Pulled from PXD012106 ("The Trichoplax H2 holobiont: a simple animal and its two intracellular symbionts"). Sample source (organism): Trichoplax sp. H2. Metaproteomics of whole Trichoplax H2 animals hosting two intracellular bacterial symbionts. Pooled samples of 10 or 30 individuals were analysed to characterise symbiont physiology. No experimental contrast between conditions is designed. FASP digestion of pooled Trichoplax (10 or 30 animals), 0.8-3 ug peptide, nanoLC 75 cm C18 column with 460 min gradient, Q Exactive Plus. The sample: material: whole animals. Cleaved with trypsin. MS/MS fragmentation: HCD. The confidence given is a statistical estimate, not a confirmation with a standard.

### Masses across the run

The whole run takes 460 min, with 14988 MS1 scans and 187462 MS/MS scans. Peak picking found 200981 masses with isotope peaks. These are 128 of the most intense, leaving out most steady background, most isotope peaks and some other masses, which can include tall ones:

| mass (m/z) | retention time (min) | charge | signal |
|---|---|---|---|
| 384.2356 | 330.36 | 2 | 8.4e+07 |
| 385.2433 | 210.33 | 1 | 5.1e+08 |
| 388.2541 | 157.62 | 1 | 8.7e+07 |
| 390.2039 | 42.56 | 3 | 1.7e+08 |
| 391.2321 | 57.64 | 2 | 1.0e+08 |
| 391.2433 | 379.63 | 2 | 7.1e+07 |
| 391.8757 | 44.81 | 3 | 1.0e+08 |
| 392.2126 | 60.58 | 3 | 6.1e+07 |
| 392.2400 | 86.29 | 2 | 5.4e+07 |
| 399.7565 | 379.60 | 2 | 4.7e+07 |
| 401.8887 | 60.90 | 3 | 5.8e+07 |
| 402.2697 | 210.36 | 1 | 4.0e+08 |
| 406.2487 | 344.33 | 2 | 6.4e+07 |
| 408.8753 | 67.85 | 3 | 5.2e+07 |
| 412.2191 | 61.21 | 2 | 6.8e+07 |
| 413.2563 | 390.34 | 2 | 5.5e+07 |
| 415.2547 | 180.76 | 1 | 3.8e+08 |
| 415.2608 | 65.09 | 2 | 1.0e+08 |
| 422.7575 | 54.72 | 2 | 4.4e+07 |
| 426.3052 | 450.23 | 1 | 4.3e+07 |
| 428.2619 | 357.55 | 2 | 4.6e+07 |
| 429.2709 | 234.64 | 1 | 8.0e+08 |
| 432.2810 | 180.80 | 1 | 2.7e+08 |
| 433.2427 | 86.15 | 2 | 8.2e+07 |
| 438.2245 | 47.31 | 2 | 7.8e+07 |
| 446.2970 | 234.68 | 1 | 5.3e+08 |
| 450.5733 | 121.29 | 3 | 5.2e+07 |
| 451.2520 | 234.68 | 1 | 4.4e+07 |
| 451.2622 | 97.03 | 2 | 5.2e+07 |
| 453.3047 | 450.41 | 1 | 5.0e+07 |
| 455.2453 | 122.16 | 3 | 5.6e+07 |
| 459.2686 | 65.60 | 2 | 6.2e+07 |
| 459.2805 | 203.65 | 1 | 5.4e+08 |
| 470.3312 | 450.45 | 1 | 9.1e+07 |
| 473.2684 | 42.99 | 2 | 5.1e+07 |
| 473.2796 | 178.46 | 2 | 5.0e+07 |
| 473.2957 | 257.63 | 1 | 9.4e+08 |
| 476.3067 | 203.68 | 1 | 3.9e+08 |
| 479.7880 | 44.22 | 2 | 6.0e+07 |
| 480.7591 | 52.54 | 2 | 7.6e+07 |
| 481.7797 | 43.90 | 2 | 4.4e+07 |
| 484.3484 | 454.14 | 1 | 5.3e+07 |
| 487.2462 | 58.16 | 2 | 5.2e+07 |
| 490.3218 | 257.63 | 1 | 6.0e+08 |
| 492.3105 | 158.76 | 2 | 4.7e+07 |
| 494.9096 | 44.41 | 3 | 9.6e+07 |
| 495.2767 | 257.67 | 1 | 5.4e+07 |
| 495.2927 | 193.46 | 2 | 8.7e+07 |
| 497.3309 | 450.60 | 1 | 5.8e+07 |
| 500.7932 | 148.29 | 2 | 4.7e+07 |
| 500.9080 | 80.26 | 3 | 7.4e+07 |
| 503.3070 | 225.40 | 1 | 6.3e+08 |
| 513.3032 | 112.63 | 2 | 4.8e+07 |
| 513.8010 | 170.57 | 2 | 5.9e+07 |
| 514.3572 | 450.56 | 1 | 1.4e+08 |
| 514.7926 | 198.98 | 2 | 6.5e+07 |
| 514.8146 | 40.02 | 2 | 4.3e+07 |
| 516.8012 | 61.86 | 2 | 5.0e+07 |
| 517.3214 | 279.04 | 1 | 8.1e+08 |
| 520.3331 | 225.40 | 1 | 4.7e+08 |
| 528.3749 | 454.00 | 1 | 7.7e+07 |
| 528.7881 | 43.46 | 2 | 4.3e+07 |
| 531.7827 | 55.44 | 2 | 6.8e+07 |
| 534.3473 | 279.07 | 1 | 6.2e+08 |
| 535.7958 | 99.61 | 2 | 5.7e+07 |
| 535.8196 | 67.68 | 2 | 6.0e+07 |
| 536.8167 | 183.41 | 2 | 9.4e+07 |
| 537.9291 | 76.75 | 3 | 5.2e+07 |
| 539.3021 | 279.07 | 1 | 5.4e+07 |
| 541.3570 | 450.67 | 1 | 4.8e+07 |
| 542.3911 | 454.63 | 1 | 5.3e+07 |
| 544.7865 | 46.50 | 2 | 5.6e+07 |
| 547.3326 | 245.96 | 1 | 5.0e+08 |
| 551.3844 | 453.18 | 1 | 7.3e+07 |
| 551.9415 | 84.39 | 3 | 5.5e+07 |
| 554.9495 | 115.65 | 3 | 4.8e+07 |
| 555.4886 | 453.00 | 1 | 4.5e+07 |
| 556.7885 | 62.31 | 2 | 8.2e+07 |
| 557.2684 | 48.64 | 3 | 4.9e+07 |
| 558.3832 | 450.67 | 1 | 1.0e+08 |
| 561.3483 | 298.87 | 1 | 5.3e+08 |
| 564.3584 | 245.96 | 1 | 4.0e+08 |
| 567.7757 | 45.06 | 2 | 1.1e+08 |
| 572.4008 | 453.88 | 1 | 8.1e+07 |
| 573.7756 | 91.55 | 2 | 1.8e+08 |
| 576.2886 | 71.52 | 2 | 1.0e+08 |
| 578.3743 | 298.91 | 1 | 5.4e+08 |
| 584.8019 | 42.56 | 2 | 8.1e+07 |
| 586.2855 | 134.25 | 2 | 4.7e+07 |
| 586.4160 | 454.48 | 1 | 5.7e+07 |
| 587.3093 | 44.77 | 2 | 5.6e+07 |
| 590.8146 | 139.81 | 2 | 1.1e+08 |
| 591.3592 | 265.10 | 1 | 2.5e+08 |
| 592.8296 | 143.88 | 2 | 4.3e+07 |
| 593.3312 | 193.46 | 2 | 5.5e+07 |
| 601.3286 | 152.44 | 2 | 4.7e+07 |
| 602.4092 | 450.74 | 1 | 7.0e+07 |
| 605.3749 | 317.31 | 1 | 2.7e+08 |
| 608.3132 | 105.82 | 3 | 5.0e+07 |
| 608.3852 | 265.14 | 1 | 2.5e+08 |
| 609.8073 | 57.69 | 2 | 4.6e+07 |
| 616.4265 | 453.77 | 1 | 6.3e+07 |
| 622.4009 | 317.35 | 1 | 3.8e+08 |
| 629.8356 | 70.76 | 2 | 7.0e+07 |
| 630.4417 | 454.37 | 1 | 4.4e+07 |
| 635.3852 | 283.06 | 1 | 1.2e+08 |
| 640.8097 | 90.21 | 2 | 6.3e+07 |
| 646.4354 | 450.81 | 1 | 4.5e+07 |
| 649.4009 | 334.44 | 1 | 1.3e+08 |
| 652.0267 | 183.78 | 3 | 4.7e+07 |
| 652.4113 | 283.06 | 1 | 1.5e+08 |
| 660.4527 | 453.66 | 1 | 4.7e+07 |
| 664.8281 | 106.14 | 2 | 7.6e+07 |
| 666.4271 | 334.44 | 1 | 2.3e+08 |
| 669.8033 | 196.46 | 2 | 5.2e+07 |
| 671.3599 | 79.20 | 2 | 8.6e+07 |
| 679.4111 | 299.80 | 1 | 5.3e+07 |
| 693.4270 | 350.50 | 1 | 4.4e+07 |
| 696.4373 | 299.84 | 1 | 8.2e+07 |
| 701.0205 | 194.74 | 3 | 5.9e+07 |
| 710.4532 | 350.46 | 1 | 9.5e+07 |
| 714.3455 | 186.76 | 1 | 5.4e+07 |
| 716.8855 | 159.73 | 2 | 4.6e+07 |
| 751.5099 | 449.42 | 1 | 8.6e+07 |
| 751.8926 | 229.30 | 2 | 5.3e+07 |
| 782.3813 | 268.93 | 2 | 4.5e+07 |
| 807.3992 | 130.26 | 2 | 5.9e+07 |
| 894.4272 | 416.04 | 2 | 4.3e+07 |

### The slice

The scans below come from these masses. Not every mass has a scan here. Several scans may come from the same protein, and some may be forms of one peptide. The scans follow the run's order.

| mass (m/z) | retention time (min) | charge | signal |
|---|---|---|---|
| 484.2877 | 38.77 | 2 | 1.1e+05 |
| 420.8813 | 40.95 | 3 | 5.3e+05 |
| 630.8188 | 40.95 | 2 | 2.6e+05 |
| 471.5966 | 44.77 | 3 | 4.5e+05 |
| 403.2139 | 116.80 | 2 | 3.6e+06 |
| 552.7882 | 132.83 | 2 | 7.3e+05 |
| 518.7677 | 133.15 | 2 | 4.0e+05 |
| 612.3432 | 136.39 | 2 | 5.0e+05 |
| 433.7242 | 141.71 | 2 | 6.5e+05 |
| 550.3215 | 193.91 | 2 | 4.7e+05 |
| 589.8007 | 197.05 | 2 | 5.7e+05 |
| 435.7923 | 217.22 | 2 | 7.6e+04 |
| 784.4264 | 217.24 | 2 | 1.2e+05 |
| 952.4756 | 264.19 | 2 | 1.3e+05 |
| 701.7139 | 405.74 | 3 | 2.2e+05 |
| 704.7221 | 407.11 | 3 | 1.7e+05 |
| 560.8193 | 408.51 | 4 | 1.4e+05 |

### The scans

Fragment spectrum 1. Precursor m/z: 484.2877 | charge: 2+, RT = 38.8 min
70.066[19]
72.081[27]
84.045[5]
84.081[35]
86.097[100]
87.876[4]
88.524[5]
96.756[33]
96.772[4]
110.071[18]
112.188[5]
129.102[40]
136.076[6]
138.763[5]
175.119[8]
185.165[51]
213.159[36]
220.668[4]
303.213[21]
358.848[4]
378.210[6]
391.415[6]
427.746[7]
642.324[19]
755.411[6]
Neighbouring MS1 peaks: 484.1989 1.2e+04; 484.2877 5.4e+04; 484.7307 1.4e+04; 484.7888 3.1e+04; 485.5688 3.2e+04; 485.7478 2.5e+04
Leading candidate: LVLSHDKR
Probability correct: 99%
Protein: MIF4G domain-containing protein (TRIADDRAFT_24207, B3RUL5, Trichoplax adhaerens)
Fragment annotation:
175.119,y1
303.213,y2
642.324,y5
755.411,y6
378.210,y6²⁺
427.746,y7²⁺
213.159,b2
185.165,a2
72.081,imm V
84.081,imm K-NH3
86.097,imm L/I
110.071,imm H

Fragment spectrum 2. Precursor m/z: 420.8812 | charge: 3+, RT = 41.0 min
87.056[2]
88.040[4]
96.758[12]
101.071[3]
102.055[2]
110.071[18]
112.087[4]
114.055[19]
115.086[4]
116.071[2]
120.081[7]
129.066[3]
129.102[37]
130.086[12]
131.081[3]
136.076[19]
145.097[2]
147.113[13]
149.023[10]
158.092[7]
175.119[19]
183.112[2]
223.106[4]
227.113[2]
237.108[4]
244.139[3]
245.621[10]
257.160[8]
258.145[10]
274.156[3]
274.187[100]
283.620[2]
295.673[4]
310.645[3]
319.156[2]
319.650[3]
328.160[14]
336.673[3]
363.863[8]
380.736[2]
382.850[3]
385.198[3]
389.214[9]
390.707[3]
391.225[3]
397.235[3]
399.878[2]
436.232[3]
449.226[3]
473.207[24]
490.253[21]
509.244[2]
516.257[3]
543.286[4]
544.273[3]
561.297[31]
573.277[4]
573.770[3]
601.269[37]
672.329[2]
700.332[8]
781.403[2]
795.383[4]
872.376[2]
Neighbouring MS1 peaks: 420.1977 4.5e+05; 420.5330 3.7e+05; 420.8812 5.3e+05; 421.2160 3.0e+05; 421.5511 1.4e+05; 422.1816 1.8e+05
Leading candidate: SRNDQVATDVR
Probability correct: 99%
Protein: Argininosuccinate lyase (TRIADDRAFT_30108, B3S676, Trichoplax adhaerens)
Fragment annotation:
175.119,y1
274.187,y2
389.214,y3
490.253,y4
561.297,y5
509.244,y9²⁺
244.139,b2
473.207,b4
237.108,b4²⁺
601.269,b5
700.332,b6
158.092,y1-NH3
257.160,y2-NH3
543.286,y5-H2O
544.273,y5-NH3
227.113,b2-NH3
87.056,imm N
88.040,imm D
101.071,imm Q
112.087,imm R-NH3

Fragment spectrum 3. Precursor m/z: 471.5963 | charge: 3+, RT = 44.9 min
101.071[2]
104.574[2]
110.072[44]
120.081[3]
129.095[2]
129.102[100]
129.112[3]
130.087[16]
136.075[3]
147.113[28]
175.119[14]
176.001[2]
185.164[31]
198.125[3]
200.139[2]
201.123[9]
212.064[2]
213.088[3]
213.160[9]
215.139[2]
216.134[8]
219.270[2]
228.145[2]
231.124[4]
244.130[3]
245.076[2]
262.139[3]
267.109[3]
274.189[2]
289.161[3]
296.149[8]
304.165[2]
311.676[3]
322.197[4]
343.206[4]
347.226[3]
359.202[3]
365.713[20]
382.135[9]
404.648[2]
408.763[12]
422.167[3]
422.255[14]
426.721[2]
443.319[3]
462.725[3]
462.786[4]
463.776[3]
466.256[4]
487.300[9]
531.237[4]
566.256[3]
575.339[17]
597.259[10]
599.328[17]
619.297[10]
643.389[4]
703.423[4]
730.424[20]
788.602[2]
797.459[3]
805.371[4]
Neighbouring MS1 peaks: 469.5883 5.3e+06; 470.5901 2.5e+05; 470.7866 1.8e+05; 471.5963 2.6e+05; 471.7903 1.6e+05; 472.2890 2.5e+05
Leading candidate: SKHEDIKVESIK
Probability correct: 99%
Protein: GB1/RHD3-type G domain-containing protein (TRIADDRAFT_59772, B3S6E0, Trichoplax adhaerens)
Fragment annotation:
147.113,y1
347.226,y3
575.339,y5
408.763,y7²⁺
599.328,y10²⁺
216.134,b2
597.259,b5
129.102,y1-H2O
130.087,y1-NH3
198.125,b2-H2O
382.135,int(HED)
110.072,imm H

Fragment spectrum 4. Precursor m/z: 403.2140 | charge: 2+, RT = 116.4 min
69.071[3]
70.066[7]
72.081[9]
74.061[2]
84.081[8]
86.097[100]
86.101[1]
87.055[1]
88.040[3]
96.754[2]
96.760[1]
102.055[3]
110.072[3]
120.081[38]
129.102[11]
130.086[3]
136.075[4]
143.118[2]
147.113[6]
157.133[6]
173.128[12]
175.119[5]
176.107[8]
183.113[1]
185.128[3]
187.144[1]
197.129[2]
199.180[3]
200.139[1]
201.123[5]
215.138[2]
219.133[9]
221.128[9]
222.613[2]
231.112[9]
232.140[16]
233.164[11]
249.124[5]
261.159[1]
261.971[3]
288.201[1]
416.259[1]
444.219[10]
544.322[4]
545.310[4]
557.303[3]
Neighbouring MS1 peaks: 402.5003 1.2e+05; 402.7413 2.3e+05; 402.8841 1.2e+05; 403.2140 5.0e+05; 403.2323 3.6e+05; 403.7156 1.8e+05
Leading candidate: not identified

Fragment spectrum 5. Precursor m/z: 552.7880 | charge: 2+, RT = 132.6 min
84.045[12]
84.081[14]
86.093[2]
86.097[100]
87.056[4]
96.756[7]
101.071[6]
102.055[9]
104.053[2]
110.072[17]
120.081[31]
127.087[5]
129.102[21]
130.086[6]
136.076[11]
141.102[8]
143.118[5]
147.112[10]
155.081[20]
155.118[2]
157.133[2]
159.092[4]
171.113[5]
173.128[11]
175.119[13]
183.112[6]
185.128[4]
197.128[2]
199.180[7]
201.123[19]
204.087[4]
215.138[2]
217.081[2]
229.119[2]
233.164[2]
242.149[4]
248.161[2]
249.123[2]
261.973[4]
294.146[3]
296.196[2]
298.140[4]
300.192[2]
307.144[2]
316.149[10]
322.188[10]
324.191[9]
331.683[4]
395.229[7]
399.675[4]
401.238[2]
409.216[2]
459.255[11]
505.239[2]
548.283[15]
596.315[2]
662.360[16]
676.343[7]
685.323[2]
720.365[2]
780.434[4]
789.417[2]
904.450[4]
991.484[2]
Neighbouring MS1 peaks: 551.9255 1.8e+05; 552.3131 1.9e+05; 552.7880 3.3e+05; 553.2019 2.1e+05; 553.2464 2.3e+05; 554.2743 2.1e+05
Leading candidate: LSDIQPEFR
Probability correct: 99%
Protein: GB1/RHD3-type G domain-containing protein (TRIADDRAFT_59772, B3S6E0, Trichoplax adhaerens)
Fragment annotation:
175.119,y1
322.188,y2
548.283,y4
676.343,y5
789.417,y6
904.450,y7
991.484,y8
201.123,b2
316.149,b3
183.112,b2-H2O
298.140,b3-H2O
173.128,a2
229.119,int(DI)
242.149,int(IQ)
84.045,imm E-H2O
86.097,imm L/I
101.071,imm Q
102.055,imm E
120.081,imm F

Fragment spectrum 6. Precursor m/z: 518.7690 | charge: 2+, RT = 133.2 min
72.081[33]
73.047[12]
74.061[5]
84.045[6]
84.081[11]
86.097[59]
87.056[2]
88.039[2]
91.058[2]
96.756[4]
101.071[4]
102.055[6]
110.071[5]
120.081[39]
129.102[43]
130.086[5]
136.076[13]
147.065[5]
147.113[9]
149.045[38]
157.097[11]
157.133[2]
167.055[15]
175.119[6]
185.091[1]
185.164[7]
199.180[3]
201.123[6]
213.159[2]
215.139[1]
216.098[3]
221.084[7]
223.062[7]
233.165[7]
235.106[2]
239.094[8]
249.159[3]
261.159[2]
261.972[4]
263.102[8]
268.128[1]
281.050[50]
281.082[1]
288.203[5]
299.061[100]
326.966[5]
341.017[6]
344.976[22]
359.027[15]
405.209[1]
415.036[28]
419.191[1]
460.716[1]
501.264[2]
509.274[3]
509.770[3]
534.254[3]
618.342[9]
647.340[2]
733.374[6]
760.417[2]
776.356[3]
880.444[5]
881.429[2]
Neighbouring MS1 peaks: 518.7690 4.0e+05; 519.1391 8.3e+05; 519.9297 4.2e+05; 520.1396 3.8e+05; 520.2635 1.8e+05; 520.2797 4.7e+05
Leading candidate: GVFDVPSTSK
Probability correct: 90%
Protein: Probable imidazolonepropionase (TRIADDRAFT_38096, B3S579, Trichoplax adhaerens)
Fragment annotation:
147.113,y1
618.342,y6
733.374,y7
880.444,y8
157.097,b2
419.191,b4
130.086,y1-NH3
501.264,y5-H2O
129.102,a2
509.770,precursor-H2O²⁺
72.081,imm V
74.061,imm T
84.081,imm K-NH3
88.039,imm D
120.081,imm F

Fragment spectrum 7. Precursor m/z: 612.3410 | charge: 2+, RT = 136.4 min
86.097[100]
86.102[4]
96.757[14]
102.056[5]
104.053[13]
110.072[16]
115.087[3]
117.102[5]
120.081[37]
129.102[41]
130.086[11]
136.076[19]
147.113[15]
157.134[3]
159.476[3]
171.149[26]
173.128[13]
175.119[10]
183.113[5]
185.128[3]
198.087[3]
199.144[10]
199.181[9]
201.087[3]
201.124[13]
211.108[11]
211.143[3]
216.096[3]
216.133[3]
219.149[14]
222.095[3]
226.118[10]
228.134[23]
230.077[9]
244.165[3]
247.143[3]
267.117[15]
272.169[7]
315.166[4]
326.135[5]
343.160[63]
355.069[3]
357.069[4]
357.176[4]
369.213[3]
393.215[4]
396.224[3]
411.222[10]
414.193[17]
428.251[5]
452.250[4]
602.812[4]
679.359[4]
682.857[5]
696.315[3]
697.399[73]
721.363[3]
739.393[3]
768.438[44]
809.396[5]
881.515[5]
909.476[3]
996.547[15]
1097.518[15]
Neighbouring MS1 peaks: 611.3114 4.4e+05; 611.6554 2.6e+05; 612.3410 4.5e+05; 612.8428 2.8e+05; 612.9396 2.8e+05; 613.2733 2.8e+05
Leading candidate: LNDIAPLSQPR
Probability correct: 99%
Protein: Prolyl 4-hydroxylase alpha subunit Fe(2+) 2OG dioxygenase domain-containing protein (TRIADDRAFT_57487, B3RZK3, Trichoplax adhaerens)
Fragment annotation:
175.119,y1
272.169,y2
697.399,y6
768.438,y7
881.515,y8
996.547,y9
228.134,b2
343.160,b3
211.108,b2-NH3
326.135,b3-NH3
315.166,a3
157.134,int(IA-CO)
173.128,int(LS-CO)
183.113,int(LS-H2O)
185.128,int(IA)
198.087,int(SQ-H2O)
201.124,int(LS)
211.143,int(PL)
216.096,int(SQ)
226.118,int(QP)
230.077,int(ND)
369.213,int(APLS)
86.097,imm L/I

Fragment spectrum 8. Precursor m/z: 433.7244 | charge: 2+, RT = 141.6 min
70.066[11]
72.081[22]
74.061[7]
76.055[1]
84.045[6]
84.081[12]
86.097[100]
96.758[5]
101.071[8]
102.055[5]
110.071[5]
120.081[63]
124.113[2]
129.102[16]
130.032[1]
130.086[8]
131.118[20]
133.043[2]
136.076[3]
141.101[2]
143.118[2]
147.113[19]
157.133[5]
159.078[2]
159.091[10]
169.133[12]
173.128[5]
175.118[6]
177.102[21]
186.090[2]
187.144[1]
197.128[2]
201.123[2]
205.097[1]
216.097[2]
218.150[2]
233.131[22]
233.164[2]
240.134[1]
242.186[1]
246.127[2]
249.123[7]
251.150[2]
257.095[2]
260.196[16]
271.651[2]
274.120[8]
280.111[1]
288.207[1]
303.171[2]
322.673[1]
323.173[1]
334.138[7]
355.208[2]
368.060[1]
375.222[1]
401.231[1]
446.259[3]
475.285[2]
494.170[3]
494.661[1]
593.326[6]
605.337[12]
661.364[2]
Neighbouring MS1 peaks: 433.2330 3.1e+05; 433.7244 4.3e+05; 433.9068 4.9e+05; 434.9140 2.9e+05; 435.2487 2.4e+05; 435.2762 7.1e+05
Leading candidate: LC[Carbamidomethyl]FADIK
Probability correct: 90%
Protein: Argininosuccinate lyase (TRIADDRAFT_30108, B3S676, Trichoplax adhaerens)
Fragment annotation:
147.113,y1
260.196,y2
375.222,y3
446.259,y4
593.326,y5
274.120,b2
129.102,y1-H2O
130.086,y1-NH3
242.186,y2-H2O
246.127,a2
334.138,int(FAD)
494.170,int(C[Carbamidomethyl]FAD)
84.081,imm K-NH3
86.097,imm L/I
120.081,imm F
133.043,imm C(cam)

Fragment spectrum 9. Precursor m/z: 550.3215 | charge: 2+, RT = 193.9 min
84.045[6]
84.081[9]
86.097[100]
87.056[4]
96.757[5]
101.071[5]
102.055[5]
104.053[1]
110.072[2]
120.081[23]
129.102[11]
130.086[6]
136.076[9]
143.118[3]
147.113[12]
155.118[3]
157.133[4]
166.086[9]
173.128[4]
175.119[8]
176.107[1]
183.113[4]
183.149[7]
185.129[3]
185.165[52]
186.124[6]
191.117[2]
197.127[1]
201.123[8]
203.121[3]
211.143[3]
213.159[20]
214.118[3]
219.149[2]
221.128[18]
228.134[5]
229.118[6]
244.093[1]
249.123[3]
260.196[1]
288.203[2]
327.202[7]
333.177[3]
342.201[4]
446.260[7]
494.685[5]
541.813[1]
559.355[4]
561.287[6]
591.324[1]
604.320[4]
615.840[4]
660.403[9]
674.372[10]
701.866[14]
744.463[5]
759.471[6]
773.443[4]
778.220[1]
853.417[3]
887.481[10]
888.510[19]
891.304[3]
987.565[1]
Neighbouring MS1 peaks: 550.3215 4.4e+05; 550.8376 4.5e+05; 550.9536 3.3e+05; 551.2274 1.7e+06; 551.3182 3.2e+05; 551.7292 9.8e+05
Leading candidate: VLNVIDLGEK
Probability correct: 99%
Protein: EIPR1-like beta-propeller domain-containing protein (TRIADDRAFT_27591, B3S2M9, Trichoplax adhaerens)
Fragment annotation:
147.113,y1
333.177,y3
446.260,y4
561.287,y5
674.372,y6
773.443,y7
887.481,y8
213.159,b2
327.202,b3
129.102,y1-H2O
130.086,y1-NH3
185.165,a2
541.813,precursor-NH3²⁺
186.124,int(NV-CO)
201.123,int(ID-CO)
214.118,int(NV)
228.134,int(LN)
229.118,int(ID)
84.045,imm E-H2O
84.081,imm K-NH3
86.097,imm L/I
87.056,imm N
102.055,imm E
Apparently also in the isolation window: IVEVTSALLR, 2+, precursor 550.84. Ions: y1 175.119, y2 288.203, b3 342.201, y5 559.355, y6 660.403, y7 759.471, y8 888.510

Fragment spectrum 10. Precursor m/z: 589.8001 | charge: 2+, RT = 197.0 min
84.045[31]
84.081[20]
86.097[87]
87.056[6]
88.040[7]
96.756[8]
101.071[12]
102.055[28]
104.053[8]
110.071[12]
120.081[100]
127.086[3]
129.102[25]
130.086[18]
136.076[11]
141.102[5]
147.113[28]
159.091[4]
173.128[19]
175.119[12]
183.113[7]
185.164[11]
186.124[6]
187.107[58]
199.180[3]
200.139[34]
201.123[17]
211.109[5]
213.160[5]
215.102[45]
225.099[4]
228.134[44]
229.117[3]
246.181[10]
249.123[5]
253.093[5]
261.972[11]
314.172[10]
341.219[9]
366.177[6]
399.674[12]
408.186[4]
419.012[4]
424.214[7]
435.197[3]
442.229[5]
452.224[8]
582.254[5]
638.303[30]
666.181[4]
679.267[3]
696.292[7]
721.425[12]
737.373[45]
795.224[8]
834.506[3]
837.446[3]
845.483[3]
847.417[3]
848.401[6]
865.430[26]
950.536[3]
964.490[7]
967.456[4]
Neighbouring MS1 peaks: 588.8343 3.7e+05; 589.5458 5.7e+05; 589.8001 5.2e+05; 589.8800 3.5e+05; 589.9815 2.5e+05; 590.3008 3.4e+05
Leading candidate: DVVQVWNYR
Probability correct: 99%
Protein: Argininosuccinate lyase (TRIADDRAFT_30108, B3S676, Trichoplax adhaerens)
Fragment annotation:
175.119,y1
452.224,y3
638.303,y4
737.373,y5
865.430,y6
964.490,y7
215.102,b2
314.172,b3
442.229,b4
435.197,y3-NH3
848.401,y6-NH3
424.214,b4-H2O
88.040,a1
187.107,a2
84.045,imm Q-NH3
87.056,imm N
101.071,imm Q
136.076,imm Y
159.091,imm W

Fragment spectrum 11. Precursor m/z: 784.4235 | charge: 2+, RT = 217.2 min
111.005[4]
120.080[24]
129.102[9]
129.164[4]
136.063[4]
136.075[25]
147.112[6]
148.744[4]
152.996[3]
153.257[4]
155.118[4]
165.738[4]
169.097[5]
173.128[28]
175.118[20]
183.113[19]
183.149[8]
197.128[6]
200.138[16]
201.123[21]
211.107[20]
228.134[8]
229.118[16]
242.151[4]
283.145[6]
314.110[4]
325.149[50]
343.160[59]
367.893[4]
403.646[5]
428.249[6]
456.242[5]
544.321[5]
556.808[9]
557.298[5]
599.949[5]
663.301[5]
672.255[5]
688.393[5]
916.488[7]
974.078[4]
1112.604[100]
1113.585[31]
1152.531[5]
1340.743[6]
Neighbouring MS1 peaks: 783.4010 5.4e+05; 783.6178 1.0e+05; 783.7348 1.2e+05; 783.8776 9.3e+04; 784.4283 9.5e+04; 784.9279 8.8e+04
Leading candidate: EVNIPVSDAVAANIR
Probability correct: 80%
Competing matches: something else (20%)
Protein: MIF4G domain-containing protein (TRIADDRAFT_24207, B3RUL5, Trichoplax adhaerens), if the peptide is right
Fragment annotation:
175.118,y1
544.321,y5
916.488,y9
1112.604,y11
556.808,y11²⁺
229.118,b2
343.160,b3
456.242,b4
211.107,b2-H2O
325.149,b3-H2O
201.123,a2
428.249,a4
197.128,int(PV)
200.138,int(NI-CO)
228.134,int(NI)
242.151,int(AVA)

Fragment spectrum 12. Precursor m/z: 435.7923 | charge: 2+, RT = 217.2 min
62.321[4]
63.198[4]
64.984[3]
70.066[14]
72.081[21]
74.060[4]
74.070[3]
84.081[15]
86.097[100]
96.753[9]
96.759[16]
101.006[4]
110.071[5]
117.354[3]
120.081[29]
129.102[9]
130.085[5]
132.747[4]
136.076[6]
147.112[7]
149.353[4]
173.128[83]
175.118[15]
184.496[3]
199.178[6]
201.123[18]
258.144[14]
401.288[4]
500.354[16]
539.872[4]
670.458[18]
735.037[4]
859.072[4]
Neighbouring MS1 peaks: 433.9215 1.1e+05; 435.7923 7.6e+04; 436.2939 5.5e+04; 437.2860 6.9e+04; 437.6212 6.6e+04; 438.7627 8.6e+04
Leading candidate: SLGLVILR
Probability correct: 98%
Protein: Small nuclear ribonucleoprotein-associated protein (TRIADDRAFT_37531, B3RV75, Trichoplax adhaerens)
Fragment annotation:
175.118,y1
401.288,y3
500.354,y4
670.458,y6
201.123,b2
258.144,b3
173.128,a2
72.081,imm V
86.097,imm L/I

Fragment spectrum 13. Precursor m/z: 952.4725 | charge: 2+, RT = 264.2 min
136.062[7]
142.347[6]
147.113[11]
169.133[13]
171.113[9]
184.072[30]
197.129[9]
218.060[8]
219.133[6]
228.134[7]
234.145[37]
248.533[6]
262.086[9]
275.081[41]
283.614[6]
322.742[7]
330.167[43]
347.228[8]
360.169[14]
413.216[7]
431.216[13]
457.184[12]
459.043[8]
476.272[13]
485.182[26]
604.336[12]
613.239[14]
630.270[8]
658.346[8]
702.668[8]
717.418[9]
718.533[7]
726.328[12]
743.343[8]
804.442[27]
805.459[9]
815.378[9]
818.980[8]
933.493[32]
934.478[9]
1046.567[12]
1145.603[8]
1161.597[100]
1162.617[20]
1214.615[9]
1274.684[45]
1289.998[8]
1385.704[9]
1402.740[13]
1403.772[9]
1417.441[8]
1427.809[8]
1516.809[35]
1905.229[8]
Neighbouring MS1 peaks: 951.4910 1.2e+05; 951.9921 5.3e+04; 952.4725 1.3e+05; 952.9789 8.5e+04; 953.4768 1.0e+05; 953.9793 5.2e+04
Leading candidate: GC[Carbamidomethyl]GLNQIDLESLQEISK
Probability correct: 99%
Protein: Argininosuccinate lyase (TRIADDRAFT_30108, B3S676, Trichoplax adhaerens)
Fragment annotation:
147.113,y1
234.145,y2
347.228,y3
476.272,y4
604.336,y5
717.418,y6
804.442,y7
933.493,y8
1046.567,y9
1161.597,y10
1274.684,y11
1402.740,y12
1516.809,y13
218.060,b2
275.081,b3
630.270,b6
743.343,b7
1385.704,y12-NH3
485.182,b5-NH3
613.239,b6-NH3
726.328,b7-NH3
171.113,int(GL)
228.134,int(LN)
330.167,int(LES)
413.216,int(GLNQ)

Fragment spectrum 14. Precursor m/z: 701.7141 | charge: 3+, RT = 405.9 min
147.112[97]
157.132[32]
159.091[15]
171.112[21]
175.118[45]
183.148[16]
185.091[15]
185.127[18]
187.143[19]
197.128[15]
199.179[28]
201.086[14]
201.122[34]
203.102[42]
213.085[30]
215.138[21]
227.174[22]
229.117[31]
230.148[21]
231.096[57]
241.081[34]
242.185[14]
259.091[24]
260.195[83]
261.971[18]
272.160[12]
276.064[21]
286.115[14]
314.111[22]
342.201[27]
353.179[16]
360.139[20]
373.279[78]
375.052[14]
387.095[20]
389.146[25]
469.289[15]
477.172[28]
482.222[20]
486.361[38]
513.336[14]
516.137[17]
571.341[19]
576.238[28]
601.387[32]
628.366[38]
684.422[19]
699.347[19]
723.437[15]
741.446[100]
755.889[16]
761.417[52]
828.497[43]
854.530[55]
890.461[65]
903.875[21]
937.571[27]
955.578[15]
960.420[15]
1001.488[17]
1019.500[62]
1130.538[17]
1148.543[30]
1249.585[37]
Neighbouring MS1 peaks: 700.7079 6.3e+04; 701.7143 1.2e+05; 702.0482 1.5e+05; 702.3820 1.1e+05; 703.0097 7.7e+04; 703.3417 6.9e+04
Leading candidate: GLTKLDLLTEEEC[Carbamidomethyl]DILLK
Probability correct: 99%
Protein: Argininosuccinate lyase (TRIADDRAFT_30108, B3S676, Trichoplax adhaerens)
Fragment annotation:
147.112,y1
260.195,y2
373.279,y3
187.143,y3²⁺
486.361,y4
601.387,y5
761.417,y6
890.461,y7
1019.500,y8
1148.543,y9
1249.585,y10
171.112,b2
272.160,b3
513.336,b5
628.366,b6
741.446,b7
854.530,b8
955.578,b9
242.185,y2-H2O
1001.488,y8-H2O
1130.538,y9-H2O
723.437,b7-H2O
937.571,b9-H2O
469.289,b9-H2O²⁺
197.128,int(LT-H2O)
199.179,int(LL-CO)
201.122,int(LD-CO)
203.102,int(TE-CO)
213.085,int(TE-H2O)
215.138,int(LT)
227.174,int(LL)
229.117,int(LD)
230.148,int(TK)
231.096,int(TE)
241.081,int(EE-H2O)
259.091,int(EE)
276.064,int(C[Carbamidomethyl]D)
342.201,int(LDL)
360.139,int(TEE)
389.146,int(C[Carbamidomethyl]DI)

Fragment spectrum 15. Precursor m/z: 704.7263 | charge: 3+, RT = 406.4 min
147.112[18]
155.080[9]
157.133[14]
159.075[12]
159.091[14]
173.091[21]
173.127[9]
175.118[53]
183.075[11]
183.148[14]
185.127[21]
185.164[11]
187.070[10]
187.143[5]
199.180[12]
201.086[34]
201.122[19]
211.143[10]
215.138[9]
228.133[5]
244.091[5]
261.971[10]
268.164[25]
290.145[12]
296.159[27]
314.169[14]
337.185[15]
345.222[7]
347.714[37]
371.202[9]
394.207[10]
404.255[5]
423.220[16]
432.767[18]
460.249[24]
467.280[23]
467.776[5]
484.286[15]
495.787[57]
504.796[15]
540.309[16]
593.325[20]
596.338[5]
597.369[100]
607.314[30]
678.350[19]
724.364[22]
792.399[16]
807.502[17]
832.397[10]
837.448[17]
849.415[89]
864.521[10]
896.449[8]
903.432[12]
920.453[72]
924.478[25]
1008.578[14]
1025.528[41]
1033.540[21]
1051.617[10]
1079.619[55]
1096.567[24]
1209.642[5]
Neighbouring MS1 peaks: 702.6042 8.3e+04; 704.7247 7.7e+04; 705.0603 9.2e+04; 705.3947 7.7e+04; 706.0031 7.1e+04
Leading candidate: RVDILPLGSGALAGNAFGIDR
Probability correct: 99%
Protein: Argininosuccinate lyase (TRIADDRAFT_30108, B3S676, Trichoplax adhaerens)
Fragment annotation:
175.118,y1
290.145,y2
460.249,y4
607.314,y5
678.350,y6
792.399,y7
849.415,y8
920.453,y9
1033.540,y10
371.202,b3
484.286,b4
597.369,b5
347.714,b6²⁺
807.502,b7
404.255,b7²⁺
864.521,b8
432.767,b8²⁺
1008.578,b10
504.796,b10²⁺
1079.619,b11
540.309,b11²⁺
832.397,y8-NH3
903.432,y9-NH3
467.280,b9-H2O²⁺
467.776,b9-NH3²⁺
495.787,b10-H2O²⁺
1051.617,a11
157.133,int(AL-CO)
183.148,int(LP-CO)
185.127,int(AL)
211.143,int(LP)
268.164,int(PLG)

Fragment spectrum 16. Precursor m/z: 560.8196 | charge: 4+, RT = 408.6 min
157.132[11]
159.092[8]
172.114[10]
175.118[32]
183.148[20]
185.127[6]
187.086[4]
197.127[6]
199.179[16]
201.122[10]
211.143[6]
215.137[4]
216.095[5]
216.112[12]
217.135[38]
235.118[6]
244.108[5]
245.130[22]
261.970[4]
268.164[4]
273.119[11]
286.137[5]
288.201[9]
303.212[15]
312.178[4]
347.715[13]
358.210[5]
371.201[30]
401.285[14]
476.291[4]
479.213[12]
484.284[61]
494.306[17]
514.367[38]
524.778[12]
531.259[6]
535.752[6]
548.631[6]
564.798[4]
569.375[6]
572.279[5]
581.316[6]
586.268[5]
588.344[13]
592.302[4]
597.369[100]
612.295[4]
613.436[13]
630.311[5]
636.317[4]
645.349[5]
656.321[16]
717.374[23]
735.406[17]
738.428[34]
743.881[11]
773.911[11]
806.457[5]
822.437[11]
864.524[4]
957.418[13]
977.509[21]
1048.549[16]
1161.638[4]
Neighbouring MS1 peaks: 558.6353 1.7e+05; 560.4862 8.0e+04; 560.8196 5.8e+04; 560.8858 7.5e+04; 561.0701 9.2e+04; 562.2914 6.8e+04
Relative to scan 15, the neutral mass is about 128.09 Da heavier. Recurring here: that scan's b3, b4, b5, b6²⁺ and b8. Moved by the same mass: scan 15's y1 to 303.212 (y2 here), y4 to 588.344 (y5 here), y5 to 735.406 (y6 here), y6 to 806.457 (y7 here), y8 to 977.509 (y9 here).
Leading candidate: RVDILPLGSGALAGNAFGIDRK
Probability correct: 99%
Protein: Argininosuccinate lyase (TRIADDRAFT_30108, B3S676, Trichoplax adhaerens)
Fragment annotation:
303.212,y2
588.344,y5
735.406,y6
806.457,y7
977.509,y9
1048.549,y10
524.778,y10²⁺
1161.638,y11
581.316,y11²⁺
645.349,y13²⁺
717.374,y15²⁺
773.911,y16²⁺
822.437,y17²⁺
548.631,y17³⁺
371.201,b3
484.284,b4
597.369,b5
347.715,b6²⁺
864.524,b8
569.375,a5
157.132,int(AL-CO)
183.148,int(LP-CO)
185.127,int(AL)
211.143,int(LP)
216.095,int(SGA)
268.164,int(PLG)
273.119,int(GSGA)
286.137,int(GID)

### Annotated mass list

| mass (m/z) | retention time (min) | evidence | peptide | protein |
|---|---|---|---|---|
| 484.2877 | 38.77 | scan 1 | LVLSHDKR | MIF4G domain-containing protein (B3RUL5) |
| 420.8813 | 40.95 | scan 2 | SRNDQVATDVR | Argininosuccinate lyase (B3S676) |
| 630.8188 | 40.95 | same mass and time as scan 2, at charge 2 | SRNDQVATDVR | Argininosuccinate lyase (B3S676) |
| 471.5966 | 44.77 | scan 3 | SKHEDIKVESIK | GB1/RHD3-type G domain-containing protein (B3S6E0) |
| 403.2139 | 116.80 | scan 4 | unlabelled | - |
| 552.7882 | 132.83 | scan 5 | LSDIQPEFR | GB1/RHD3-type G domain-containing protein (B3S6E0) |
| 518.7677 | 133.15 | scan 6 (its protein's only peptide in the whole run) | GVFDVPSTSK | Probable imidazolonepropionase (B3S579) (rests on one peptide) |
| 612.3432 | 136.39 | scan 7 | LNDIAPLSQPR | Prolyl 4-hydroxylase alpha subunit Fe(2+) 2OG dioxygenase domain-containing protein (B3RZK3) |
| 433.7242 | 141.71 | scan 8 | LC[Carbamidomethyl]FADIK | Argininosuccinate lyase (B3S676) |
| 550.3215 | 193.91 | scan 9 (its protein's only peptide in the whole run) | VLNVIDLGEK | EIPR1-like beta-propeller domain-containing protein (B3S2M9) (rests on one peptide) |
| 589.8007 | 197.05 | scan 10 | DVVQVWNYR | Argininosuccinate lyase (B3S676) |
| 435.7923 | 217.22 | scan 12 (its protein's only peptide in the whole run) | SLGLVILR | Small nuclear ribonucleoprotein-associated protein (B3RV75) (rests on one peptide) |
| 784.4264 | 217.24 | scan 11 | EVNIPVSDAVAANIR (uncertain) | MIF4G domain-containing protein (B3RUL5), if the peptide is right |
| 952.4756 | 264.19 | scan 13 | GC[Carbamidomethyl]GLNQIDLESLQEISK | Argininosuccinate lyase (B3S676) |
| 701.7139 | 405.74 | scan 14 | GLTKLDLLTEEEC[Carbamidomethyl]DILLK | Argininosuccinate lyase (B3S676) |
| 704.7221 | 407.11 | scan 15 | RVDILPLGSGALAGNAFGIDR | Argininosuccinate lyase (B3S676) |
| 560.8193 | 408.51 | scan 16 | RVDILPLGSGALAGNAFGIDRK | Argininosuccinate lyase (B3S676) |

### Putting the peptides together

- Scans 2, 8, 10, 13, 14, 15 and 16: 7 peptides of Argininosuccinate lyase (TRIADDRAFT_30108, B3S676, Trichoplax adhaerens). These scans cover residues 31-37, 45-62, 109-119, 190-211, 399-415 and 420-428 of its 466 residues.
- Scans 3 and 5: 2 peptides of GB1/RHD3-type G domain-containing protein (TRIADDRAFT_59772, B3S6E0, Trichoplax adhaerens). These scans cover residues 296-304 and 399-410 of its 554 residues.